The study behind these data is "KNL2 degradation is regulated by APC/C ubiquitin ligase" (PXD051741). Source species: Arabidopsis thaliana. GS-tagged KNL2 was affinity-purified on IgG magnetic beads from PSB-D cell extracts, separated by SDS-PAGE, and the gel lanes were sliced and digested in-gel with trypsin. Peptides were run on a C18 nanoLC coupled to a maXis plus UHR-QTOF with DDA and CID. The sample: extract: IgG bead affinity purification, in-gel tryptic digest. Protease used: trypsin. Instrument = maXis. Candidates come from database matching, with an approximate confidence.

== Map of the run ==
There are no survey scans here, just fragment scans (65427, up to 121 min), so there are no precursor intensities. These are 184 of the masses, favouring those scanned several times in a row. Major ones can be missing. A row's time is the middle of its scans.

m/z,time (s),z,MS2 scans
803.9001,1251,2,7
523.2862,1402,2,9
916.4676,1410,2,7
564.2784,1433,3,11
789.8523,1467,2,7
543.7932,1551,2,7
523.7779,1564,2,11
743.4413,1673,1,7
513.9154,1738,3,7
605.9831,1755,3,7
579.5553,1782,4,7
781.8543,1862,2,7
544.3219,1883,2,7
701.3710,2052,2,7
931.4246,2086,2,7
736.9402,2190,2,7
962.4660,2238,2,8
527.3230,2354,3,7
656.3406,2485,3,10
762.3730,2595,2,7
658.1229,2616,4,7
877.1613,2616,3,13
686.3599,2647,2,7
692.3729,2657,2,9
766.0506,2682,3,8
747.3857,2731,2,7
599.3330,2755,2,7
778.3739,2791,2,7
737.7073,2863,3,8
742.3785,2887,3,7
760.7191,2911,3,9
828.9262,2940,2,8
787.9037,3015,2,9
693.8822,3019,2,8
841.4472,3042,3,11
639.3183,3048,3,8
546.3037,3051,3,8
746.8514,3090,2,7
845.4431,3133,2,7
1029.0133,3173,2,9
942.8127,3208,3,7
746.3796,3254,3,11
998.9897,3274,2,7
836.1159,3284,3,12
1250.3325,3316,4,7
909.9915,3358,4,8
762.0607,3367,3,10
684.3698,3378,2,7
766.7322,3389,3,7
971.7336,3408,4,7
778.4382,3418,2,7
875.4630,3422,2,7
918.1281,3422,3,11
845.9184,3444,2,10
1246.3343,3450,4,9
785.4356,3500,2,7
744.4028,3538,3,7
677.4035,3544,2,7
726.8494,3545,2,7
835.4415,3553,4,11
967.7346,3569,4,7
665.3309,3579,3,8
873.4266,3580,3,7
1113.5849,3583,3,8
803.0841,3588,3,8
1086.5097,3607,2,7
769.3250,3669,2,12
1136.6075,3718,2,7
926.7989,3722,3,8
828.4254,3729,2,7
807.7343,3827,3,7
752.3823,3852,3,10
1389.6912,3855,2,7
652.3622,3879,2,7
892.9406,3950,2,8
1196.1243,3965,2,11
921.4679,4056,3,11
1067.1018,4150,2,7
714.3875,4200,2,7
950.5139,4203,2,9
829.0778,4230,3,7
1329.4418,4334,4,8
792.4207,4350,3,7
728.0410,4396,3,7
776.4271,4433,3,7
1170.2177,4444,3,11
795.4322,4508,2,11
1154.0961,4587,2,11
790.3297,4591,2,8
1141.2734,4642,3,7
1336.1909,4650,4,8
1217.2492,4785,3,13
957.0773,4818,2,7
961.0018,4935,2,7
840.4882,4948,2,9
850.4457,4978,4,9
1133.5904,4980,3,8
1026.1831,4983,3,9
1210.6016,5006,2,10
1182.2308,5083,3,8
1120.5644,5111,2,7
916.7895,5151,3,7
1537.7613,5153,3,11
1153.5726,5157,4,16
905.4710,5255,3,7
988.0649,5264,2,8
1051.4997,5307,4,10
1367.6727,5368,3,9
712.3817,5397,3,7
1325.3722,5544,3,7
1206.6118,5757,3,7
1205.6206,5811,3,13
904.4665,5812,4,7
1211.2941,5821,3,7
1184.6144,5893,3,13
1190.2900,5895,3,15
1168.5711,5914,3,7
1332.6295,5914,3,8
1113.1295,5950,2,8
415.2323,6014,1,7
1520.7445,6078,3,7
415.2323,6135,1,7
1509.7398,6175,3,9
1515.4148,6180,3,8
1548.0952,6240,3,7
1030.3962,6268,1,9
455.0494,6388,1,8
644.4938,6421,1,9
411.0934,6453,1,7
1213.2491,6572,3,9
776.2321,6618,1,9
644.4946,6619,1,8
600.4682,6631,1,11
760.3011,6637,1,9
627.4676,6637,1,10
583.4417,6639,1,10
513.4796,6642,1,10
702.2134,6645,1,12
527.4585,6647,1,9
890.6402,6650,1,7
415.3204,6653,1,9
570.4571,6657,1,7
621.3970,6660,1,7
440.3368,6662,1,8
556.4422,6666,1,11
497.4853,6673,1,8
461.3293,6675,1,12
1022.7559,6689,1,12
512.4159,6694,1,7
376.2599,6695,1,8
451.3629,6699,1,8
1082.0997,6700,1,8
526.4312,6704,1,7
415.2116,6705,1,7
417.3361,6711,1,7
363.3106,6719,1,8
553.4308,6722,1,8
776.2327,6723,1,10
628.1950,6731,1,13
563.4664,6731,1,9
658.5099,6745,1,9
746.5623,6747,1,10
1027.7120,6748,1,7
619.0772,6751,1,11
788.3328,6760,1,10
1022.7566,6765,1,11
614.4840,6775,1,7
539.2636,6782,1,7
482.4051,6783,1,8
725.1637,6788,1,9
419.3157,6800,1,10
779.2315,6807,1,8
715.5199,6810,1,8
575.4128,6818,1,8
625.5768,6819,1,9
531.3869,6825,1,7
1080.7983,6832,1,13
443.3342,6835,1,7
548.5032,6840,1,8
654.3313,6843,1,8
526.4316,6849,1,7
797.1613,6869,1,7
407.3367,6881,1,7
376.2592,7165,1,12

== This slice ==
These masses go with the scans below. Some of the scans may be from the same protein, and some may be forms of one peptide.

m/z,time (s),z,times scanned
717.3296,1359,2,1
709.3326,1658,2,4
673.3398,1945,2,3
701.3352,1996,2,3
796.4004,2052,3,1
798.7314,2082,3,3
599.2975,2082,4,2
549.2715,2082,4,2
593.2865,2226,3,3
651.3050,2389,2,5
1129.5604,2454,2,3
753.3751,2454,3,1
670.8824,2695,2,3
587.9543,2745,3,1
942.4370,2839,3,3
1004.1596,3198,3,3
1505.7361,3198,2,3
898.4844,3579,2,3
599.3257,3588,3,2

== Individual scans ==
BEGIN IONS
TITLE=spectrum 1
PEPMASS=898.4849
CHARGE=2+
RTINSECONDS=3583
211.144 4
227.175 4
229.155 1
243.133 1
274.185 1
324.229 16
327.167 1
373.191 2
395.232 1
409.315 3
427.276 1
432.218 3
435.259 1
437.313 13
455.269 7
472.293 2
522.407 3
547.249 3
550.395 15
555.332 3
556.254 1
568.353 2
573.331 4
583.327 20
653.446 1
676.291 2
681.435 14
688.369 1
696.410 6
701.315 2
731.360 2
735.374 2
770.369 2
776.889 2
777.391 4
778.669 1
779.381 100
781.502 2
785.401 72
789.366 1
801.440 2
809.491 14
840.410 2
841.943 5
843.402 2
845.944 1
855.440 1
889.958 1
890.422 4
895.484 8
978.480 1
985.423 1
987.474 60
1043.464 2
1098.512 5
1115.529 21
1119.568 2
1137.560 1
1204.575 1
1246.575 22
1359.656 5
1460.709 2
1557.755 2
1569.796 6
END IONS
Peak identities:
211.144,LP internal
227.175,b(2)
243.133,LE internal
324.229,b(3)
327.167,QPT internal
373.191,LMQ internal
409.315,a(4)
432.218,y(3)
437.313,b(4)
455.269,PLLM internal
547.249,y(4)
550.395,b(5)
583.327,PLLMQ internal
653.446,a(6)
676.291,y(5)
681.435,b(6)
776.889,y(13)-NH3^2
777.391,y(13)-NH3^2+i
781.502,a(7)
785.401,y(13)^2
789.366,y(6)
809.491,b(7)
841.943,y(14)^2
890.422,y(7)
987.474,y(8)
1098.512,y(9)-NH3
1115.529,y(9)
1246.575,y(10)
1359.656,y(11)
1569.796,y(13)
Interpretation: ILPLLMQPTLEDQER
Confidence: very strong, 99%

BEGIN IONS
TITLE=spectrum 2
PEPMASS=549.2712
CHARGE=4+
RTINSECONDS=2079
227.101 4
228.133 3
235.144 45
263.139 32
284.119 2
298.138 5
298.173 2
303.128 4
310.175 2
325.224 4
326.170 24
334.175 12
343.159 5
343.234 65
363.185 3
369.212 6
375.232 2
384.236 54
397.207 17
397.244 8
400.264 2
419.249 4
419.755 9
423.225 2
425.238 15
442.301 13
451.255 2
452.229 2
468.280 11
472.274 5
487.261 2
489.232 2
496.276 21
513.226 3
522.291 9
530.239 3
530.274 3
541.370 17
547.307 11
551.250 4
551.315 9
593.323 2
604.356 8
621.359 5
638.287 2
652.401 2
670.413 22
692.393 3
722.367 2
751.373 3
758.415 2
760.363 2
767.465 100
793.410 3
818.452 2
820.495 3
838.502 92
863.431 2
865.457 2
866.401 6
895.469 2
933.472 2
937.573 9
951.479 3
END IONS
Peak identities:
228.133,b(2)
235.144,y(6)^3
343.159,b(3)
400.264,y(3)
604.356,y(5)
818.452,y(7)
933.472,y(8)
Interpretation: LNDVARPHNEDDDVGFKPR
Confidence: moderate, 65%

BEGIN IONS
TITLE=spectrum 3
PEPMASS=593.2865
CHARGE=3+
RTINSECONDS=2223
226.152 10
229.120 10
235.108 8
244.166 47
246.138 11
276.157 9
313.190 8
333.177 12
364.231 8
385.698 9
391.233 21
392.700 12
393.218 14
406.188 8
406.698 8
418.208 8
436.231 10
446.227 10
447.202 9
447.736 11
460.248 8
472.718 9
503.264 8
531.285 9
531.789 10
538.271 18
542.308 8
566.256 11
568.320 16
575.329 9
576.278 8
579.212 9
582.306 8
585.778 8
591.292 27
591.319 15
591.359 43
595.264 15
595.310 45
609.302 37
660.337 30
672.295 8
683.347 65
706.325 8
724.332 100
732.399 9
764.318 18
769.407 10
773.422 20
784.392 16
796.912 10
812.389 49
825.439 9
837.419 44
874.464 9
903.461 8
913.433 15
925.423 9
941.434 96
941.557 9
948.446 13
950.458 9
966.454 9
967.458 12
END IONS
Peak identities:
229.120,LD internal
244.166,y(2)
391.233,y(3)
406.698,b(7)^2
538.271,y(4)
568.320,b(5)
609.302,y(5)
660.337,y(6)-CH4SO
683.347,b(6)
706.325,y(6)-H2O
724.332,y(6)
773.422,y(7)-CH4SO
784.392,a(7)
812.389,b(7)
837.419,y(7)
913.433,a(8)
941.434,b(8)
948.446,y(8)-H2O
966.454,y(8)
Interpretation: NRPLSDEELDAM(ox)FPK
Confidence: very strong, 99%

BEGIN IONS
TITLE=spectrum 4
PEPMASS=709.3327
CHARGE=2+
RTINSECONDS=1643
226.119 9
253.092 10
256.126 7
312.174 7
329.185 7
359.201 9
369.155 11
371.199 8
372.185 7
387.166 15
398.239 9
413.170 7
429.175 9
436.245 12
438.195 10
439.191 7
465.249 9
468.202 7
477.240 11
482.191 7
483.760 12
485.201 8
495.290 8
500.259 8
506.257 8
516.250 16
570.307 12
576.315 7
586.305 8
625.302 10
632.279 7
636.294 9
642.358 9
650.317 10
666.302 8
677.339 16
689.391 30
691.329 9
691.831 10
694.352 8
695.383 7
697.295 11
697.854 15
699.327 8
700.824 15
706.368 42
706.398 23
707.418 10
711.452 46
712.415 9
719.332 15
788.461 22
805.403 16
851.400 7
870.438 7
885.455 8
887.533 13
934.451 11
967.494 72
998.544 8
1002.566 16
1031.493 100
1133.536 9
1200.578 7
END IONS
Peak identities:
369.155,b(4)-H2O
387.166,b(4)
500.259,y(4)-CH4SO
516.250,y(8)^2
677.339,y(5)
700.824,precursor-NH3^2
805.403,y(6)
870.438,y(7)-CH4SO
934.451,y(7)
967.494,y(8)-CH4SO
1031.493,y(8)
Interpretation: GPMTPEQLNM(ox)QR
Confidence: strong, 90%

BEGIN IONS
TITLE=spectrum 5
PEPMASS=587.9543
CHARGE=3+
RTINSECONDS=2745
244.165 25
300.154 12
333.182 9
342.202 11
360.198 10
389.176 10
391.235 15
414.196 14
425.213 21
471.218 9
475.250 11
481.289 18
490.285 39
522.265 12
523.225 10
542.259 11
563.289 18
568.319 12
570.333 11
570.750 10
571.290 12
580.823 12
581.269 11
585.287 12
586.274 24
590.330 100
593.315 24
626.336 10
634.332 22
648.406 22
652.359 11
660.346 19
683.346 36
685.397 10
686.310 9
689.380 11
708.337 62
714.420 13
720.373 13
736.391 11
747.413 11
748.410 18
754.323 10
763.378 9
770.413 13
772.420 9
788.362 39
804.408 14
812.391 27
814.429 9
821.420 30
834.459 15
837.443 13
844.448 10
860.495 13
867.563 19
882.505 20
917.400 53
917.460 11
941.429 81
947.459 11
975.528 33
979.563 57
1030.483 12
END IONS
Relative to scan 3, the neutral mass is about 16.00 Da lighter. Recurring here: that scan's b(5), b(6), b(7), b(8), y(2) and y(3). Moved by the same mass: scan 3's y(5) to 593.315, y(6) to 708.337, y(7) to 821.420.
Peak identities:
244.165,y(2)
300.154,LDA internal
391.235,y(3)
471.218,b(8)^2
481.289,b(4)
568.319,b(5)
593.315,y(5)
683.346,b(6)
686.310,b(12)^2
708.337,y(6)
812.391,b(7)
821.420,y(7)
941.429,b(8)
Interpretation: NRPLSDEELDAMFPK
Confidence: very strong, 99%

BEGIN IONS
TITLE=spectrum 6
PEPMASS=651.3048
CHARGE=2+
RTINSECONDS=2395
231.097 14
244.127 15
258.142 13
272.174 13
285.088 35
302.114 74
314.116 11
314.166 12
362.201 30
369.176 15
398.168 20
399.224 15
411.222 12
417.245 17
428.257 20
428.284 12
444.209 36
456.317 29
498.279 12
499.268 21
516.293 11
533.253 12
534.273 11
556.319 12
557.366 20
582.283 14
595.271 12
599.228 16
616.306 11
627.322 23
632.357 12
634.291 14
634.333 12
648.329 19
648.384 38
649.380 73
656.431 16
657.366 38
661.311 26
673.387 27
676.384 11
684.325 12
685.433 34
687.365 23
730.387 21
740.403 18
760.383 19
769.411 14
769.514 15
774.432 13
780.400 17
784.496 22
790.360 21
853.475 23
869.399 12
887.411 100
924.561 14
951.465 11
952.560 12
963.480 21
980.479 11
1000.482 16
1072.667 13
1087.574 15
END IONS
Peak identities:
302.114,b(2)
417.245,y(5)
444.209,y(9)^2
599.228,PEEDGA internal
661.311,y(7)
790.360,y(8)
869.399,y(9)-H2O
887.411,y(9)
Interpretation: WDLPEEDGAAAK
Confidence: strong, 90%

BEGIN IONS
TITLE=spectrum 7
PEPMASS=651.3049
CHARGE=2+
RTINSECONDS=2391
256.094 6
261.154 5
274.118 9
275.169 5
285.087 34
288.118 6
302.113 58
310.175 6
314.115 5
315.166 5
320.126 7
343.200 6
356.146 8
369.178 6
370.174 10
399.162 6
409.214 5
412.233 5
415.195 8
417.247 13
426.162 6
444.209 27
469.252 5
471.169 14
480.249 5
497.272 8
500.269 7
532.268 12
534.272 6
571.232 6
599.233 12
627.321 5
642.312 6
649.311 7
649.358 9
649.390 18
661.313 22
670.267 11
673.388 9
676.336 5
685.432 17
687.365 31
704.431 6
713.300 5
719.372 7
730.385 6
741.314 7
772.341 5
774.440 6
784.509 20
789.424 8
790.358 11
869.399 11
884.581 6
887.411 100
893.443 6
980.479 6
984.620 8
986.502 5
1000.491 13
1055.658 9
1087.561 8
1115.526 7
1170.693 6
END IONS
Same precursor as scan 6 and at about the same time. Recurring here: scan 6's b(2), y(5), y(7), y(8), y(9) and y(9)^2.
Peak identities:
274.118,a(2)
302.113,b(2)
343.200,y(4)-NH3
356.146,PEE internal
415.195,b(3)
417.247,y(5)
444.209,y(9)^2
471.169,PEED internal
532.268,y(6)
599.233,PEEDGA internal
661.313,y(7)
772.341,y(8)-H2O
790.358,y(8)
869.399,y(9)-H2O
887.411,y(9)
1000.491,y(10)
1115.526,y(11)
Interpretation: WDLPEEDGAAAK
Confidence: very strong, 99%

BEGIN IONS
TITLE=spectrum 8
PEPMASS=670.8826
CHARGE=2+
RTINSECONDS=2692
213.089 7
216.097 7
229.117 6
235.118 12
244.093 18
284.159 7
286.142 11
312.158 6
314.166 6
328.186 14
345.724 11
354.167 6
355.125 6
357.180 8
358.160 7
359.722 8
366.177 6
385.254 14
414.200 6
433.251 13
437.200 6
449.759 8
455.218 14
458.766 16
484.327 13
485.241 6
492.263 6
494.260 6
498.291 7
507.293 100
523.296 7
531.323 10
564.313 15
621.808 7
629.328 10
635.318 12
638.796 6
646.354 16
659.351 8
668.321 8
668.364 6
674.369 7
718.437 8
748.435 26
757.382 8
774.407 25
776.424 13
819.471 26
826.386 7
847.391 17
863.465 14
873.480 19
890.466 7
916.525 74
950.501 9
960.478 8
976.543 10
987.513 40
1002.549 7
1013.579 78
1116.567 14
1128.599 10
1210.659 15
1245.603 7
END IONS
Peak identities:
229.117,LD internal
328.186,b(3)
385.254,y(3)
449.759,y(8)-H2O^2
458.766,y(8)^2
484.327,y(4)
498.291,y(9)-H2O^2
507.293,y(9)^2
629.328,PPATYV internal
748.435,y(6)
819.471,y(7)
916.525,y(8)
1013.579,y(9)
1128.599,y(10)
Interpretation: VLDPPATYVPIR
Confidence: very strong, 99%

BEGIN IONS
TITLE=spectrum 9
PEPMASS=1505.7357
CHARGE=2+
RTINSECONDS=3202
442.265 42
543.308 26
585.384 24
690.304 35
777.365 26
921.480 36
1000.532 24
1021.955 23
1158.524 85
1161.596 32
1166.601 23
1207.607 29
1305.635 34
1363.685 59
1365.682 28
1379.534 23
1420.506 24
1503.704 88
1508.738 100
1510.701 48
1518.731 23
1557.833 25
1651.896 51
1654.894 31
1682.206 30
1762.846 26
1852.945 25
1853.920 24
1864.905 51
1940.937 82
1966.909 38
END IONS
Peak identities:
442.265,y(4)
543.308,y(5)
690.304,b(7)
1158.524,b(13)
1852.945,y(19)
Interpretation: VTDSDATPGGGVTPGATPSGVTWDGLATPTPK
Confidence: weak, 60%

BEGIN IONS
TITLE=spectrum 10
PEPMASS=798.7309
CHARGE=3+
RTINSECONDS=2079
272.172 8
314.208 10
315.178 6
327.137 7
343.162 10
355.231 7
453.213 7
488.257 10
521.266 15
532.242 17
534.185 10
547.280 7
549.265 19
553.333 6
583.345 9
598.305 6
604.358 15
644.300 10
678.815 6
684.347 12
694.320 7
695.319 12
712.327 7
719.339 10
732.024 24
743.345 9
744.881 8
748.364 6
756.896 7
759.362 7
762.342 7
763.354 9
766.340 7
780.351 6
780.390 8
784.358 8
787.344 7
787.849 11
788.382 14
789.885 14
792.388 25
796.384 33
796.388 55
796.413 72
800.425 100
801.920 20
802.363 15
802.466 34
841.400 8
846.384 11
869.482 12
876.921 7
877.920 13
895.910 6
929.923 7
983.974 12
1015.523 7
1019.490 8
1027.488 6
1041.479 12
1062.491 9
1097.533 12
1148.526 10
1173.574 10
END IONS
Peak identities:
272.172,y(2)
314.208,b(3)
604.358,y(5)
732.024,y(19)^3
763.354,y(13)^2
780.351,b(14)-NH3^2
841.400,y(14)^2
846.384,b(15)^2
869.482,b(8)
876.921,y(15)^2
895.910,b(16)^2
983.974,y(17)^2
1097.533,y(19)^2
Interpretation: SILNDVARPHNEDDDVGFKPR
Confidence: strong, 90%

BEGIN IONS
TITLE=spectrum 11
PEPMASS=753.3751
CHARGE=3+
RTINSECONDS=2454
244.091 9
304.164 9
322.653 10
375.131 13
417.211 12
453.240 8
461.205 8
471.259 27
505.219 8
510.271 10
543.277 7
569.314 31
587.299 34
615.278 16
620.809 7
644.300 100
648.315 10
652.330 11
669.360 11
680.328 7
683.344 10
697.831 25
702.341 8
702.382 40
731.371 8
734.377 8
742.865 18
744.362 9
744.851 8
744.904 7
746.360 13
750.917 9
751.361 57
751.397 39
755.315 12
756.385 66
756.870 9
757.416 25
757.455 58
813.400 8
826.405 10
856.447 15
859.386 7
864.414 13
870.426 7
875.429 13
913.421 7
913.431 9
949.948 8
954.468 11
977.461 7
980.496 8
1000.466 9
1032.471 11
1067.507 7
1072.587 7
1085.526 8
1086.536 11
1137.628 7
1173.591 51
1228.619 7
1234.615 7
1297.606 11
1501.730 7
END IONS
Peak identities:
322.653,y(5)^2
417.211,PGYV internal
453.240,b(4)-H2O
471.259,b(4)
510.271,y(8)^2
587.299,y(10)^2
615.278,PTPM(ox)AT internal
644.300,y(5)
652.330,b(6)-NH3
669.360,b(6)
856.447,y(7)
913.431,b(8)
1000.466,y(18)-NH3^2
1067.507,b(10)-H2O
1085.526,b(10)
1173.591,y(10)
1501.730,b(14)
Interpretation: LQQTPTPM(ox)ATPGYVIPEENR
Confidence: strong, 90%

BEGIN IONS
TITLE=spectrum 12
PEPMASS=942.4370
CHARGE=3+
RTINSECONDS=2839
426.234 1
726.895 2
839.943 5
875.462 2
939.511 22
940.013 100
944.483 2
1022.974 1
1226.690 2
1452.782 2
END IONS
Peak identities:
1022.974,y(19)^2
Interpretation: ASYSTSIAPNEEDDANLDTTGSLVAQR
Confidence: weak, 60%

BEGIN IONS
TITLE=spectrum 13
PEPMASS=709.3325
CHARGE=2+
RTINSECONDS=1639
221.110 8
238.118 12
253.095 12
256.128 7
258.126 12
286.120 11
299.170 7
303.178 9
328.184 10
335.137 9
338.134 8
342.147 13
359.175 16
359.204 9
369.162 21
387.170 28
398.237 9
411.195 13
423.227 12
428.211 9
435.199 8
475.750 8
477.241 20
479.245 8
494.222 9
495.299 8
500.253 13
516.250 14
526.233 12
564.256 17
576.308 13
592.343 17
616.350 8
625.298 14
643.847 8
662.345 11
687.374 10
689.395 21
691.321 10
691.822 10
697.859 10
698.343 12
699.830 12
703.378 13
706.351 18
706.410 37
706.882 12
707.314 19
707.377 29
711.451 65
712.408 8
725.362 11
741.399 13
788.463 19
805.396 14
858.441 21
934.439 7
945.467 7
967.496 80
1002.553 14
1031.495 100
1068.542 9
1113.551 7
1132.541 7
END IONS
Same precursor as scan 4 and at about the same time. Recurring here: that scan's b(4), y(6), y(7), y(8) and y(8)^2.
Peak identities:
258.126,a(3)
286.120,b(3)
303.178,y(2)
359.175,a(4)
369.162,b(4)-H2O
387.170,b(4)
516.250,y(8)^2
564.256,y(4)
741.399,y(6)-CH4SO
805.396,y(6)
934.439,y(7)
967.496,y(8)-CH4SO
1031.495,y(8)
1068.542,y(9)-CH4SO
1132.541,y(9)
Interpretation: GPMTPEQLNM(ox)QR
Confidence: very strong, 99%

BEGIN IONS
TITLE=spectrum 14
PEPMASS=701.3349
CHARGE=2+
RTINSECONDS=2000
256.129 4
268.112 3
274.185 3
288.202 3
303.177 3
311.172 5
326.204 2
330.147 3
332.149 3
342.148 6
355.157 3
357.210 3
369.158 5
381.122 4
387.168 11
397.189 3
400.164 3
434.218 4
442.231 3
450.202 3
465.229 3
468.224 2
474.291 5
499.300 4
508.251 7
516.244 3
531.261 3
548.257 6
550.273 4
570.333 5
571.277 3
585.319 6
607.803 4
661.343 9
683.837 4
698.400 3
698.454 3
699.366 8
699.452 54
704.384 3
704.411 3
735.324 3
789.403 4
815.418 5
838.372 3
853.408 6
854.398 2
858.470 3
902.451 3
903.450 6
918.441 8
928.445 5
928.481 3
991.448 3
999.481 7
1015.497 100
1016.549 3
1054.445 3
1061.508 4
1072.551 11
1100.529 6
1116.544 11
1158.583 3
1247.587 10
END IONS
Compared with scan 13, the neutral mass is about 16.00 Da lighter. The peaks in common include that scan's b(4) and y(2). Moved by the same mass, divided by the ion's charge: scan 13's y(4) to 548.257, y(6) to 789.403, y(7) to 918.441, y(8) to 1015.497, y(8)^2 to 508.251.
Peak identities:
268.112,b(3)-H2O
303.177,y(2)
330.147,PMT internal
355.157,PEQ internal
369.158,b(4)-H2O
387.168,b(4)
434.218,y(3)
508.251,y(8)^2
548.257,y(4)
661.343,y(5)
789.403,y(6)
854.398,b(8)
918.441,y(7)
1015.497,y(8)
1116.544,y(9)
1247.587,y(10)
Interpretation: GPMTPEQLNMQR
Confidence: very strong, 99%

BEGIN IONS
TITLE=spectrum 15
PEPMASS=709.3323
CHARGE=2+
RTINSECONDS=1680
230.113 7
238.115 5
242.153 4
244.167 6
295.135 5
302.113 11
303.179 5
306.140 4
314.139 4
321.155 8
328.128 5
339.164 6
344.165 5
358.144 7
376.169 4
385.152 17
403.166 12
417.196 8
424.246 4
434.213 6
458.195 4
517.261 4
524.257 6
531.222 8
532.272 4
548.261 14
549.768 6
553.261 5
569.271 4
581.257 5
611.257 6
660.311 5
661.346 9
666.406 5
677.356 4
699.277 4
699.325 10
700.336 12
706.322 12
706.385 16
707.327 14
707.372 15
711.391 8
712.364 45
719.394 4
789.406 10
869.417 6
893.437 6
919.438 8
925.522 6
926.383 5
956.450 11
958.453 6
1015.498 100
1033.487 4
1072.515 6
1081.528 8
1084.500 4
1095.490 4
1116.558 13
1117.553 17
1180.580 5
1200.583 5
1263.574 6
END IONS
Compared with scan 14, the neutral mass is about 15.99 Da heavier. Recurring here: that scan's y(2), y(3), y(4), y(5), y(6), y(8) and y(9). Moved by the same mass: that scan's b(4) to 403.166, y(10) to 1263.574.
Peak identities:
302.113,b(3)
303.179,y(2)
339.164,b(4)-CH4SO
385.152,b(4)-H2O
403.166,b(4)
417.196,y(3)-NH3
434.213,y(3)
548.261,y(4)
549.768,y(9)-H2O^2
611.257,b(6)-H2O
661.346,y(5)
700.336,precursor-H2O^2
789.406,y(6)
1015.498,y(8)
1116.558,y(9)
1117.553,y(9)+i
1263.574,y(10)
Interpretation: GPM(ox)TPEQLNMQR
Confidence: very strong, 99%

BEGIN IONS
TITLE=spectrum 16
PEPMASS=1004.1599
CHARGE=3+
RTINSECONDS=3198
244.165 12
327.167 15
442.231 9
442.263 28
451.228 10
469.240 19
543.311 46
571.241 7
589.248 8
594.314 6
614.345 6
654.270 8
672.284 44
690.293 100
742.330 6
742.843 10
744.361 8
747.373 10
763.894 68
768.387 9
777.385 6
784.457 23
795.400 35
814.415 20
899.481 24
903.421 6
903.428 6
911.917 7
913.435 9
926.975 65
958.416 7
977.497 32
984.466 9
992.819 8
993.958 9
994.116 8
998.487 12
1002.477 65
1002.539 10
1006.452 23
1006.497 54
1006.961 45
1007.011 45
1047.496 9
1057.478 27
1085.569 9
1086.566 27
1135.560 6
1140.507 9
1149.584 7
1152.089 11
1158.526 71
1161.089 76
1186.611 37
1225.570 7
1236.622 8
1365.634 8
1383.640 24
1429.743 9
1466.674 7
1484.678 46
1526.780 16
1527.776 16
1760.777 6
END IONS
Peak identities:
244.165,y(2)
327.167,ATPG internal
442.231,PSGVT internal
442.263,y(4)
469.240,PGGGVT internal
543.311,y(5)
571.241,b(6)-H2O
589.248,b(6)
614.345,y(6)
672.284,b(7)-H2O
690.293,b(7)
763.894,y(15)^2
784.457,y(8)
814.415,y(16)^2
899.481,y(9)
926.975,y(19)^2
958.416,b(11)
977.497,y(20)^2
998.487,precursor-NH3^3
1057.478,b(12)
1085.569,y(10)
1140.507,b(13)-H2O
1152.089,y(25)-H2O^2
1158.526,b(13)
1161.089,y(25)^2
1186.611,y(11)
1365.634,b(16)-H2O
1383.640,b(16)
1429.743,y(14)
1466.674,b(17)-H2O
1484.678,b(17)
1526.780,y(15)
1527.776,y(15)+i
Interpretation: VTDSDATPGGGVTPGATPSGVTWDGLATPTPK
Confidence: very strong, 99%

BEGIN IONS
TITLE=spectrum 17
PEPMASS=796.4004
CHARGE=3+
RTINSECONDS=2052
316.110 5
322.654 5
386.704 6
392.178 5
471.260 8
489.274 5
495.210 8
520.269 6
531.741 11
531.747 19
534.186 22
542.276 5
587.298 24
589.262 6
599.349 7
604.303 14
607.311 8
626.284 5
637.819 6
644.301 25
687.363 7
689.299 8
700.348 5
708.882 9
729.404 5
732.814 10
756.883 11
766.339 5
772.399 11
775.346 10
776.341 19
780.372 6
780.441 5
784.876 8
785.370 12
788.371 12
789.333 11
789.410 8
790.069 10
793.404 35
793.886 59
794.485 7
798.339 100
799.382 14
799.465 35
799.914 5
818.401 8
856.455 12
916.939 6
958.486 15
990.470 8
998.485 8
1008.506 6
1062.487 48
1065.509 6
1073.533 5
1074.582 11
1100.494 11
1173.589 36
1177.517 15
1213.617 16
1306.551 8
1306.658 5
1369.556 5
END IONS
Peak identities:
322.654,y(5)^2
587.298,y(10)^2
599.349,b(5)
607.311,b(11)^2
626.284,y(5)-H2O
637.819,y(11)^2
644.301,y(5)
756.883,b(14)-H2O^2
790.069,precursor-H2O^3
856.455,y(7)
1173.589,y(10)
1213.617,b(11)
Interpretation: KLQQTPTPM(ox)ATPGYVIPEENR isolated at M+1
Confidence: weak, 45%

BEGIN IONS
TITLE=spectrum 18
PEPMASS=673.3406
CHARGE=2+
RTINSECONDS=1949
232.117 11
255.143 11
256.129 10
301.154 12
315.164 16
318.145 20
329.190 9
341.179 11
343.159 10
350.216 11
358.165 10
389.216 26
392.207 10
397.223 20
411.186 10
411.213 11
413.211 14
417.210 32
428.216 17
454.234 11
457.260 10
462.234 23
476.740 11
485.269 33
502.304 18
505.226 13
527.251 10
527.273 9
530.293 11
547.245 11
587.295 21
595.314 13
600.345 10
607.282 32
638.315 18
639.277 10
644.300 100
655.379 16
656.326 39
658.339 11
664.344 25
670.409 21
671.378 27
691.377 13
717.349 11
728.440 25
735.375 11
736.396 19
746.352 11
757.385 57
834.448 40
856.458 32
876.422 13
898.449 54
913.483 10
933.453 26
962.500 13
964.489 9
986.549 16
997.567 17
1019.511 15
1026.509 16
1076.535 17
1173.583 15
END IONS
Relative to scan 11, the neutral mass is about 912.44 Da lighter. Shared peaks include that scan's y(5), y(7), y(10) and y(10)^2.
Peak identities:
256.129,TPG internal
318.145,PGY internal
417.210,PGYV internal
530.293,PGYVI internal
547.245,y(4)
587.295,y(10)^2
644.300,y(5)
664.344,precursor-H2O^2
757.385,y(6)
856.458,y(7)
1019.511,y(8)
1076.535,y(9)
1173.583,y(10)
Interpretation: ATPGYVIPEENR
Confidence: very strong, 99%

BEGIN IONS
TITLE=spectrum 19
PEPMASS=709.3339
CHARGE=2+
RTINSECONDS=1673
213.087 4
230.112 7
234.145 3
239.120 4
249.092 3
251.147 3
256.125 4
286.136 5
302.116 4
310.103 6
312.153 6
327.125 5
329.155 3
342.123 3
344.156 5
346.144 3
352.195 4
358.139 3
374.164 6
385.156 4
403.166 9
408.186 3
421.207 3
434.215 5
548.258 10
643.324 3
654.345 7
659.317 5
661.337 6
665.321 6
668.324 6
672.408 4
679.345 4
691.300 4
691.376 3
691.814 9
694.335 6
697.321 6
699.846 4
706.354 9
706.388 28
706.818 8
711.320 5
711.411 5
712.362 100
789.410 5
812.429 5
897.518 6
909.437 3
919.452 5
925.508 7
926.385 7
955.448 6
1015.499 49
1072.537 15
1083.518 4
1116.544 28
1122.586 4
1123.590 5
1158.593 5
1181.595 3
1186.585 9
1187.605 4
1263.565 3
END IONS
Same precursor as scan 15 and at about the same time. The peaks in common include scan 15's b(4), y(3), y(4), y(5), y(6), y(8), y(9) and y(10).
Peak identities:
302.116,b(3)
346.144,PM(ox)T internal
385.156,b(4)-H2O
403.166,b(4)
434.215,y(3)
548.258,y(4)
661.337,y(5)
789.410,y(6)
1015.499,y(8)
1116.544,y(9)
1263.565,y(10)
Interpretation: GPM(ox)TPEQLNMQR
Confidence: very strong, 99%

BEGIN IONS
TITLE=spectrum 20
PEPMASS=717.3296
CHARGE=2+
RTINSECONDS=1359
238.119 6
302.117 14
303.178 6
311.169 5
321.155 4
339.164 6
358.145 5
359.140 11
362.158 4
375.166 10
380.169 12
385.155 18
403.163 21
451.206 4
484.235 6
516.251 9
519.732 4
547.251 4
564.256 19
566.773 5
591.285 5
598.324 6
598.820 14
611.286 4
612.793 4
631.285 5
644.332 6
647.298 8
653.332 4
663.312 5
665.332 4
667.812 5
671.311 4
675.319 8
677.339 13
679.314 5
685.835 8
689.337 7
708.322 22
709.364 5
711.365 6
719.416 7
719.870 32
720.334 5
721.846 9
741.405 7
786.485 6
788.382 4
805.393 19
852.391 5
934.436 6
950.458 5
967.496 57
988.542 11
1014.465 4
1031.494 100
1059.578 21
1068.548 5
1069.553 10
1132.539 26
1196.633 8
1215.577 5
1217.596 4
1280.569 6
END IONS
Compared with scan 19, this peptide measures about 15.99 Da heavier. Shared peaks include that scan's b(3) and b(4). Shifted by that mass: scan 19's y(4) to 564.256, y(5) to 677.339, y(6) to 805.393, y(8) to 1031.494, y(9) to 1132.539.
Peak identities:
238.119,b(3)-CH4SO
302.117,b(3)
303.178,y(2)
339.164,b(4)-CH4SO
375.166,a(4)
385.155,b(4)-H2O
403.163,b(4)
516.251,y(8)^2
564.256,y(4)
566.773,y(9)^2
631.285,y(10)-H2O^2
677.339,y(5)
708.322,precursor-H2O^2
741.405,y(6)-CH4SO
805.393,y(6)
852.391,b(8)-H2O
934.436,y(7)
967.496,y(8)-CH4SO
1014.465,y(8)-NH3
1031.494,y(8)
1068.548,y(9)-CH4SO
1132.539,y(9)
1215.577,y(10)-CH4SO
Interpretation: GPM(ox)TPEQLNM(ox)QR
Confidence: very strong, 99%

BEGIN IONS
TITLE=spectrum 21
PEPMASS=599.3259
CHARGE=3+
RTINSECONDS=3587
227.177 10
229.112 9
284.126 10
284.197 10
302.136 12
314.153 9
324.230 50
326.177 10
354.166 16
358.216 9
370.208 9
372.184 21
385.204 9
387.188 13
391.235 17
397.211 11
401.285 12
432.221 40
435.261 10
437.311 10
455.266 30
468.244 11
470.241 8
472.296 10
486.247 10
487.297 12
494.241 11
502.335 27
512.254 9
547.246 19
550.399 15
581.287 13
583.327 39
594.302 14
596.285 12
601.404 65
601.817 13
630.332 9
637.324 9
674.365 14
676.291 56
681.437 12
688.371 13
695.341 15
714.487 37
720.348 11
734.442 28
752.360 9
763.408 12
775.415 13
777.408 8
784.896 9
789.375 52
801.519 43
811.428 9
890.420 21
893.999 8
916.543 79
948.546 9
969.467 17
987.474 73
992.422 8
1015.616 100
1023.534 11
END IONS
Same neutral mass as scan 1, at another charge and at about the same time. The peaks in common include scan 1's b(5), b(6), y(3), y(4), y(5), y(6), y(7) and y(8).
Peak identities:
227.177,b(2)
324.230,b(3)
358.216,LLM internal
432.221,y(3)
437.311,b(4)
455.266,PLLM internal
470.241,LMQP internal
494.241,y(8)^2
547.246,y(4)
550.399,b(5)
583.327,PLLMQ internal
676.291,y(5)
681.437,b(6)
789.375,y(6)
890.420,y(7)
969.467,y(8)-H2O
987.474,y(8)
Interpretation: ILPLLMQPTLEDQER
Confidence: very strong, 99%

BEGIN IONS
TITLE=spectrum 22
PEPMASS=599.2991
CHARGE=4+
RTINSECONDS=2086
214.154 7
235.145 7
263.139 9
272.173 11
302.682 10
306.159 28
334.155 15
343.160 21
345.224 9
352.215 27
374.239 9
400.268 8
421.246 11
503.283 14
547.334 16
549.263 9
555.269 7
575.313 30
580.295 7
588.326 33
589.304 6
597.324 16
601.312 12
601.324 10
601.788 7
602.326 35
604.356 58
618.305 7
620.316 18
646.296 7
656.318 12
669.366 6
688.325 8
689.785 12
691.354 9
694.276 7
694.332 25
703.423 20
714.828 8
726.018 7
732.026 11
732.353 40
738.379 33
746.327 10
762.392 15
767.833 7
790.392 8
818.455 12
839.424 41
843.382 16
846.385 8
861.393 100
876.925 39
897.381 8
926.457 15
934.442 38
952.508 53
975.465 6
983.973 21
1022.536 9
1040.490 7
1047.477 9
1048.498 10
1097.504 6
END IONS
The same neutral mass as scan 10, at another charge and at about the same time. The peaks in common include that scan's b(15)^2, y(2), y(5), y(15)^2, y(17)^2 and y(19)^3.
Peak identities:
235.145,y(6)^3
272.173,y(2)
302.682,y(5)^2
343.160,LND internal
352.215,y(6)^2
400.268,y(3)
547.334,y(4)
604.356,y(5)
646.296,y(11)^2
656.318,y(17)^3
694.332,y(18)^3
703.423,y(6)
714.828,y(12)^2
732.026,y(19)^3
818.455,y(7)
846.385,b(15)^2
876.925,y(15)^2
926.457,y(16)^2
975.465,y(17)-NH3^2
983.973,y(17)^2
1048.498,y(9)
Interpretation: SILNDVARPHNEDDDVGFKPR
Confidence: very strong, 99%
Further peaks fit a co-eluting peptide: VYGDAAGSMLGR, charge 2, m/z 598.79; its peaks: b(2) 263.139, y(3) 345.224, y(6) 620.316, y(7) 691.354, y(8) 762.392, y(10) 934.442, y(11) 1097.504

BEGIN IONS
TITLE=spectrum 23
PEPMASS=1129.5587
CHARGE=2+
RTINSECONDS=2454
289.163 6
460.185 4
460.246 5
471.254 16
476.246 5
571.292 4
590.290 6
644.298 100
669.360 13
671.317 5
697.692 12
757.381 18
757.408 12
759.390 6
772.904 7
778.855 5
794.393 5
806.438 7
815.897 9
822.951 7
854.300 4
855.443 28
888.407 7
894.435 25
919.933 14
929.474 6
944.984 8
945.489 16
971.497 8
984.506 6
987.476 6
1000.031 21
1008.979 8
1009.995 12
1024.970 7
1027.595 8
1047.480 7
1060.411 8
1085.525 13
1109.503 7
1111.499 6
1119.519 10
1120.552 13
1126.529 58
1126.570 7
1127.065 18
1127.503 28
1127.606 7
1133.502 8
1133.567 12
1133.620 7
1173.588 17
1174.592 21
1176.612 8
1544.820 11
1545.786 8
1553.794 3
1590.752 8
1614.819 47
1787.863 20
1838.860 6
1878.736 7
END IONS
The same neutral mass as scan 11, at another charge and at about the same time. The peaks in common include scan 11's b(4), b(6), b(10), y(5) and y(10).
Peak identities:
289.163,y(2)
471.254,b(4)
644.298,y(5)
669.360,b(6)
757.381,y(6)
894.435,y(16)^2
1008.979,y(18)^2
1085.525,b(10)
1120.552,precursor-H2O^2
1173.588,y(10)
1174.592,y(10)+i
1614.819,b(15)
1787.863,y(16)
Interpretation: LQQTPTPM(ox)ATPGYVIPEENR
Confidence: strong, 90%

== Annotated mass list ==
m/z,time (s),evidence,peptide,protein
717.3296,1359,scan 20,GPM(ox)TPEQLNM(ox)QR,hypothetical protein (A0A654GF01)
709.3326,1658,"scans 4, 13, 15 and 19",GPM(ox)TPEQLNMQR,hypothetical protein (A0A654GF01)
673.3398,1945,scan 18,ATPGYVIPEENR,hypothetical protein (A0A654GF01)
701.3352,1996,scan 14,GPMTPEQLNMQR,hypothetical protein (A0A654GF01)
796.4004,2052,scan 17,KLQQTPTPM(ox)ATPGYVIPEENR isolated at M+1 (only a guess),"hypothetical protein (A0A654GF01), if the peptide is right"
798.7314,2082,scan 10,SILNDVARPHNEDDDVGFKPR,hypothetical protein (A0A654GF01)
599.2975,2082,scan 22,SILNDVARPHNEDDDVGFKPR,hypothetical protein (A0A654GF01)
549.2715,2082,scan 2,LNDVARPHNEDDDVGFKPR (uncertain),"hypothetical protein (A0A654GF01), if the peptide is right"
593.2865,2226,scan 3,NRPLSDEELDAM(ox)FPK,hypothetical protein (A0A654GF01)
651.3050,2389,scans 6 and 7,WDLPEEDGAAAK,hypothetical protein (A0A654GF01)
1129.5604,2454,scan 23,LQQTPTPM(ox)ATPGYVIPEENR,hypothetical protein (A0A654GF01)
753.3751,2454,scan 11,LQQTPTPM(ox)ATPGYVIPEENR,hypothetical protein (A0A654GF01)
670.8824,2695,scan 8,VLDPPATYVPIR,hypothetical protein (A0A654GF01)
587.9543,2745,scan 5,NRPLSDEELDAMFPK,hypothetical protein (A0A654GF01)
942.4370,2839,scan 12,ASYSTSIAPNEEDDANLDTTGSLVAQR (uncertain),"hypothetical protein (A0A654GF01), if the peptide is right"
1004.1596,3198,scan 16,VTDSDATPGGGVTPGATPSGVTWDGLATPTPK,hypothetical protein (A0A654GF01)
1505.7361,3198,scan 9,VTDSDATPGGGVTPGATPSGVTWDGLATPTPK (uncertain),"hypothetical protein (A0A654GF01), if the peptide is right"
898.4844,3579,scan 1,ILPLLMQPTLEDQER,hypothetical protein (A0A654GF01)
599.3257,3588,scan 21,ILPLLMQPTLEDQER,hypothetical protein (A0A654GF01)

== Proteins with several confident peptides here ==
- Scans 1, 3, 4, 5, 6, 7, 8, 10, 11, 13, 14, 15, 16, 18, 19, 20, 21, 22 and 23: 9 peptides of hypothetical protein (AN1_LOCUS26742, A0A654GF01). These scans cover residues 76-96, 195-206, 257-288, 340-351, 360-374, 379-390, 396-415 and 500-514 of its 1270 residues. Scans 2, 9, 12 and 17 may belong here too.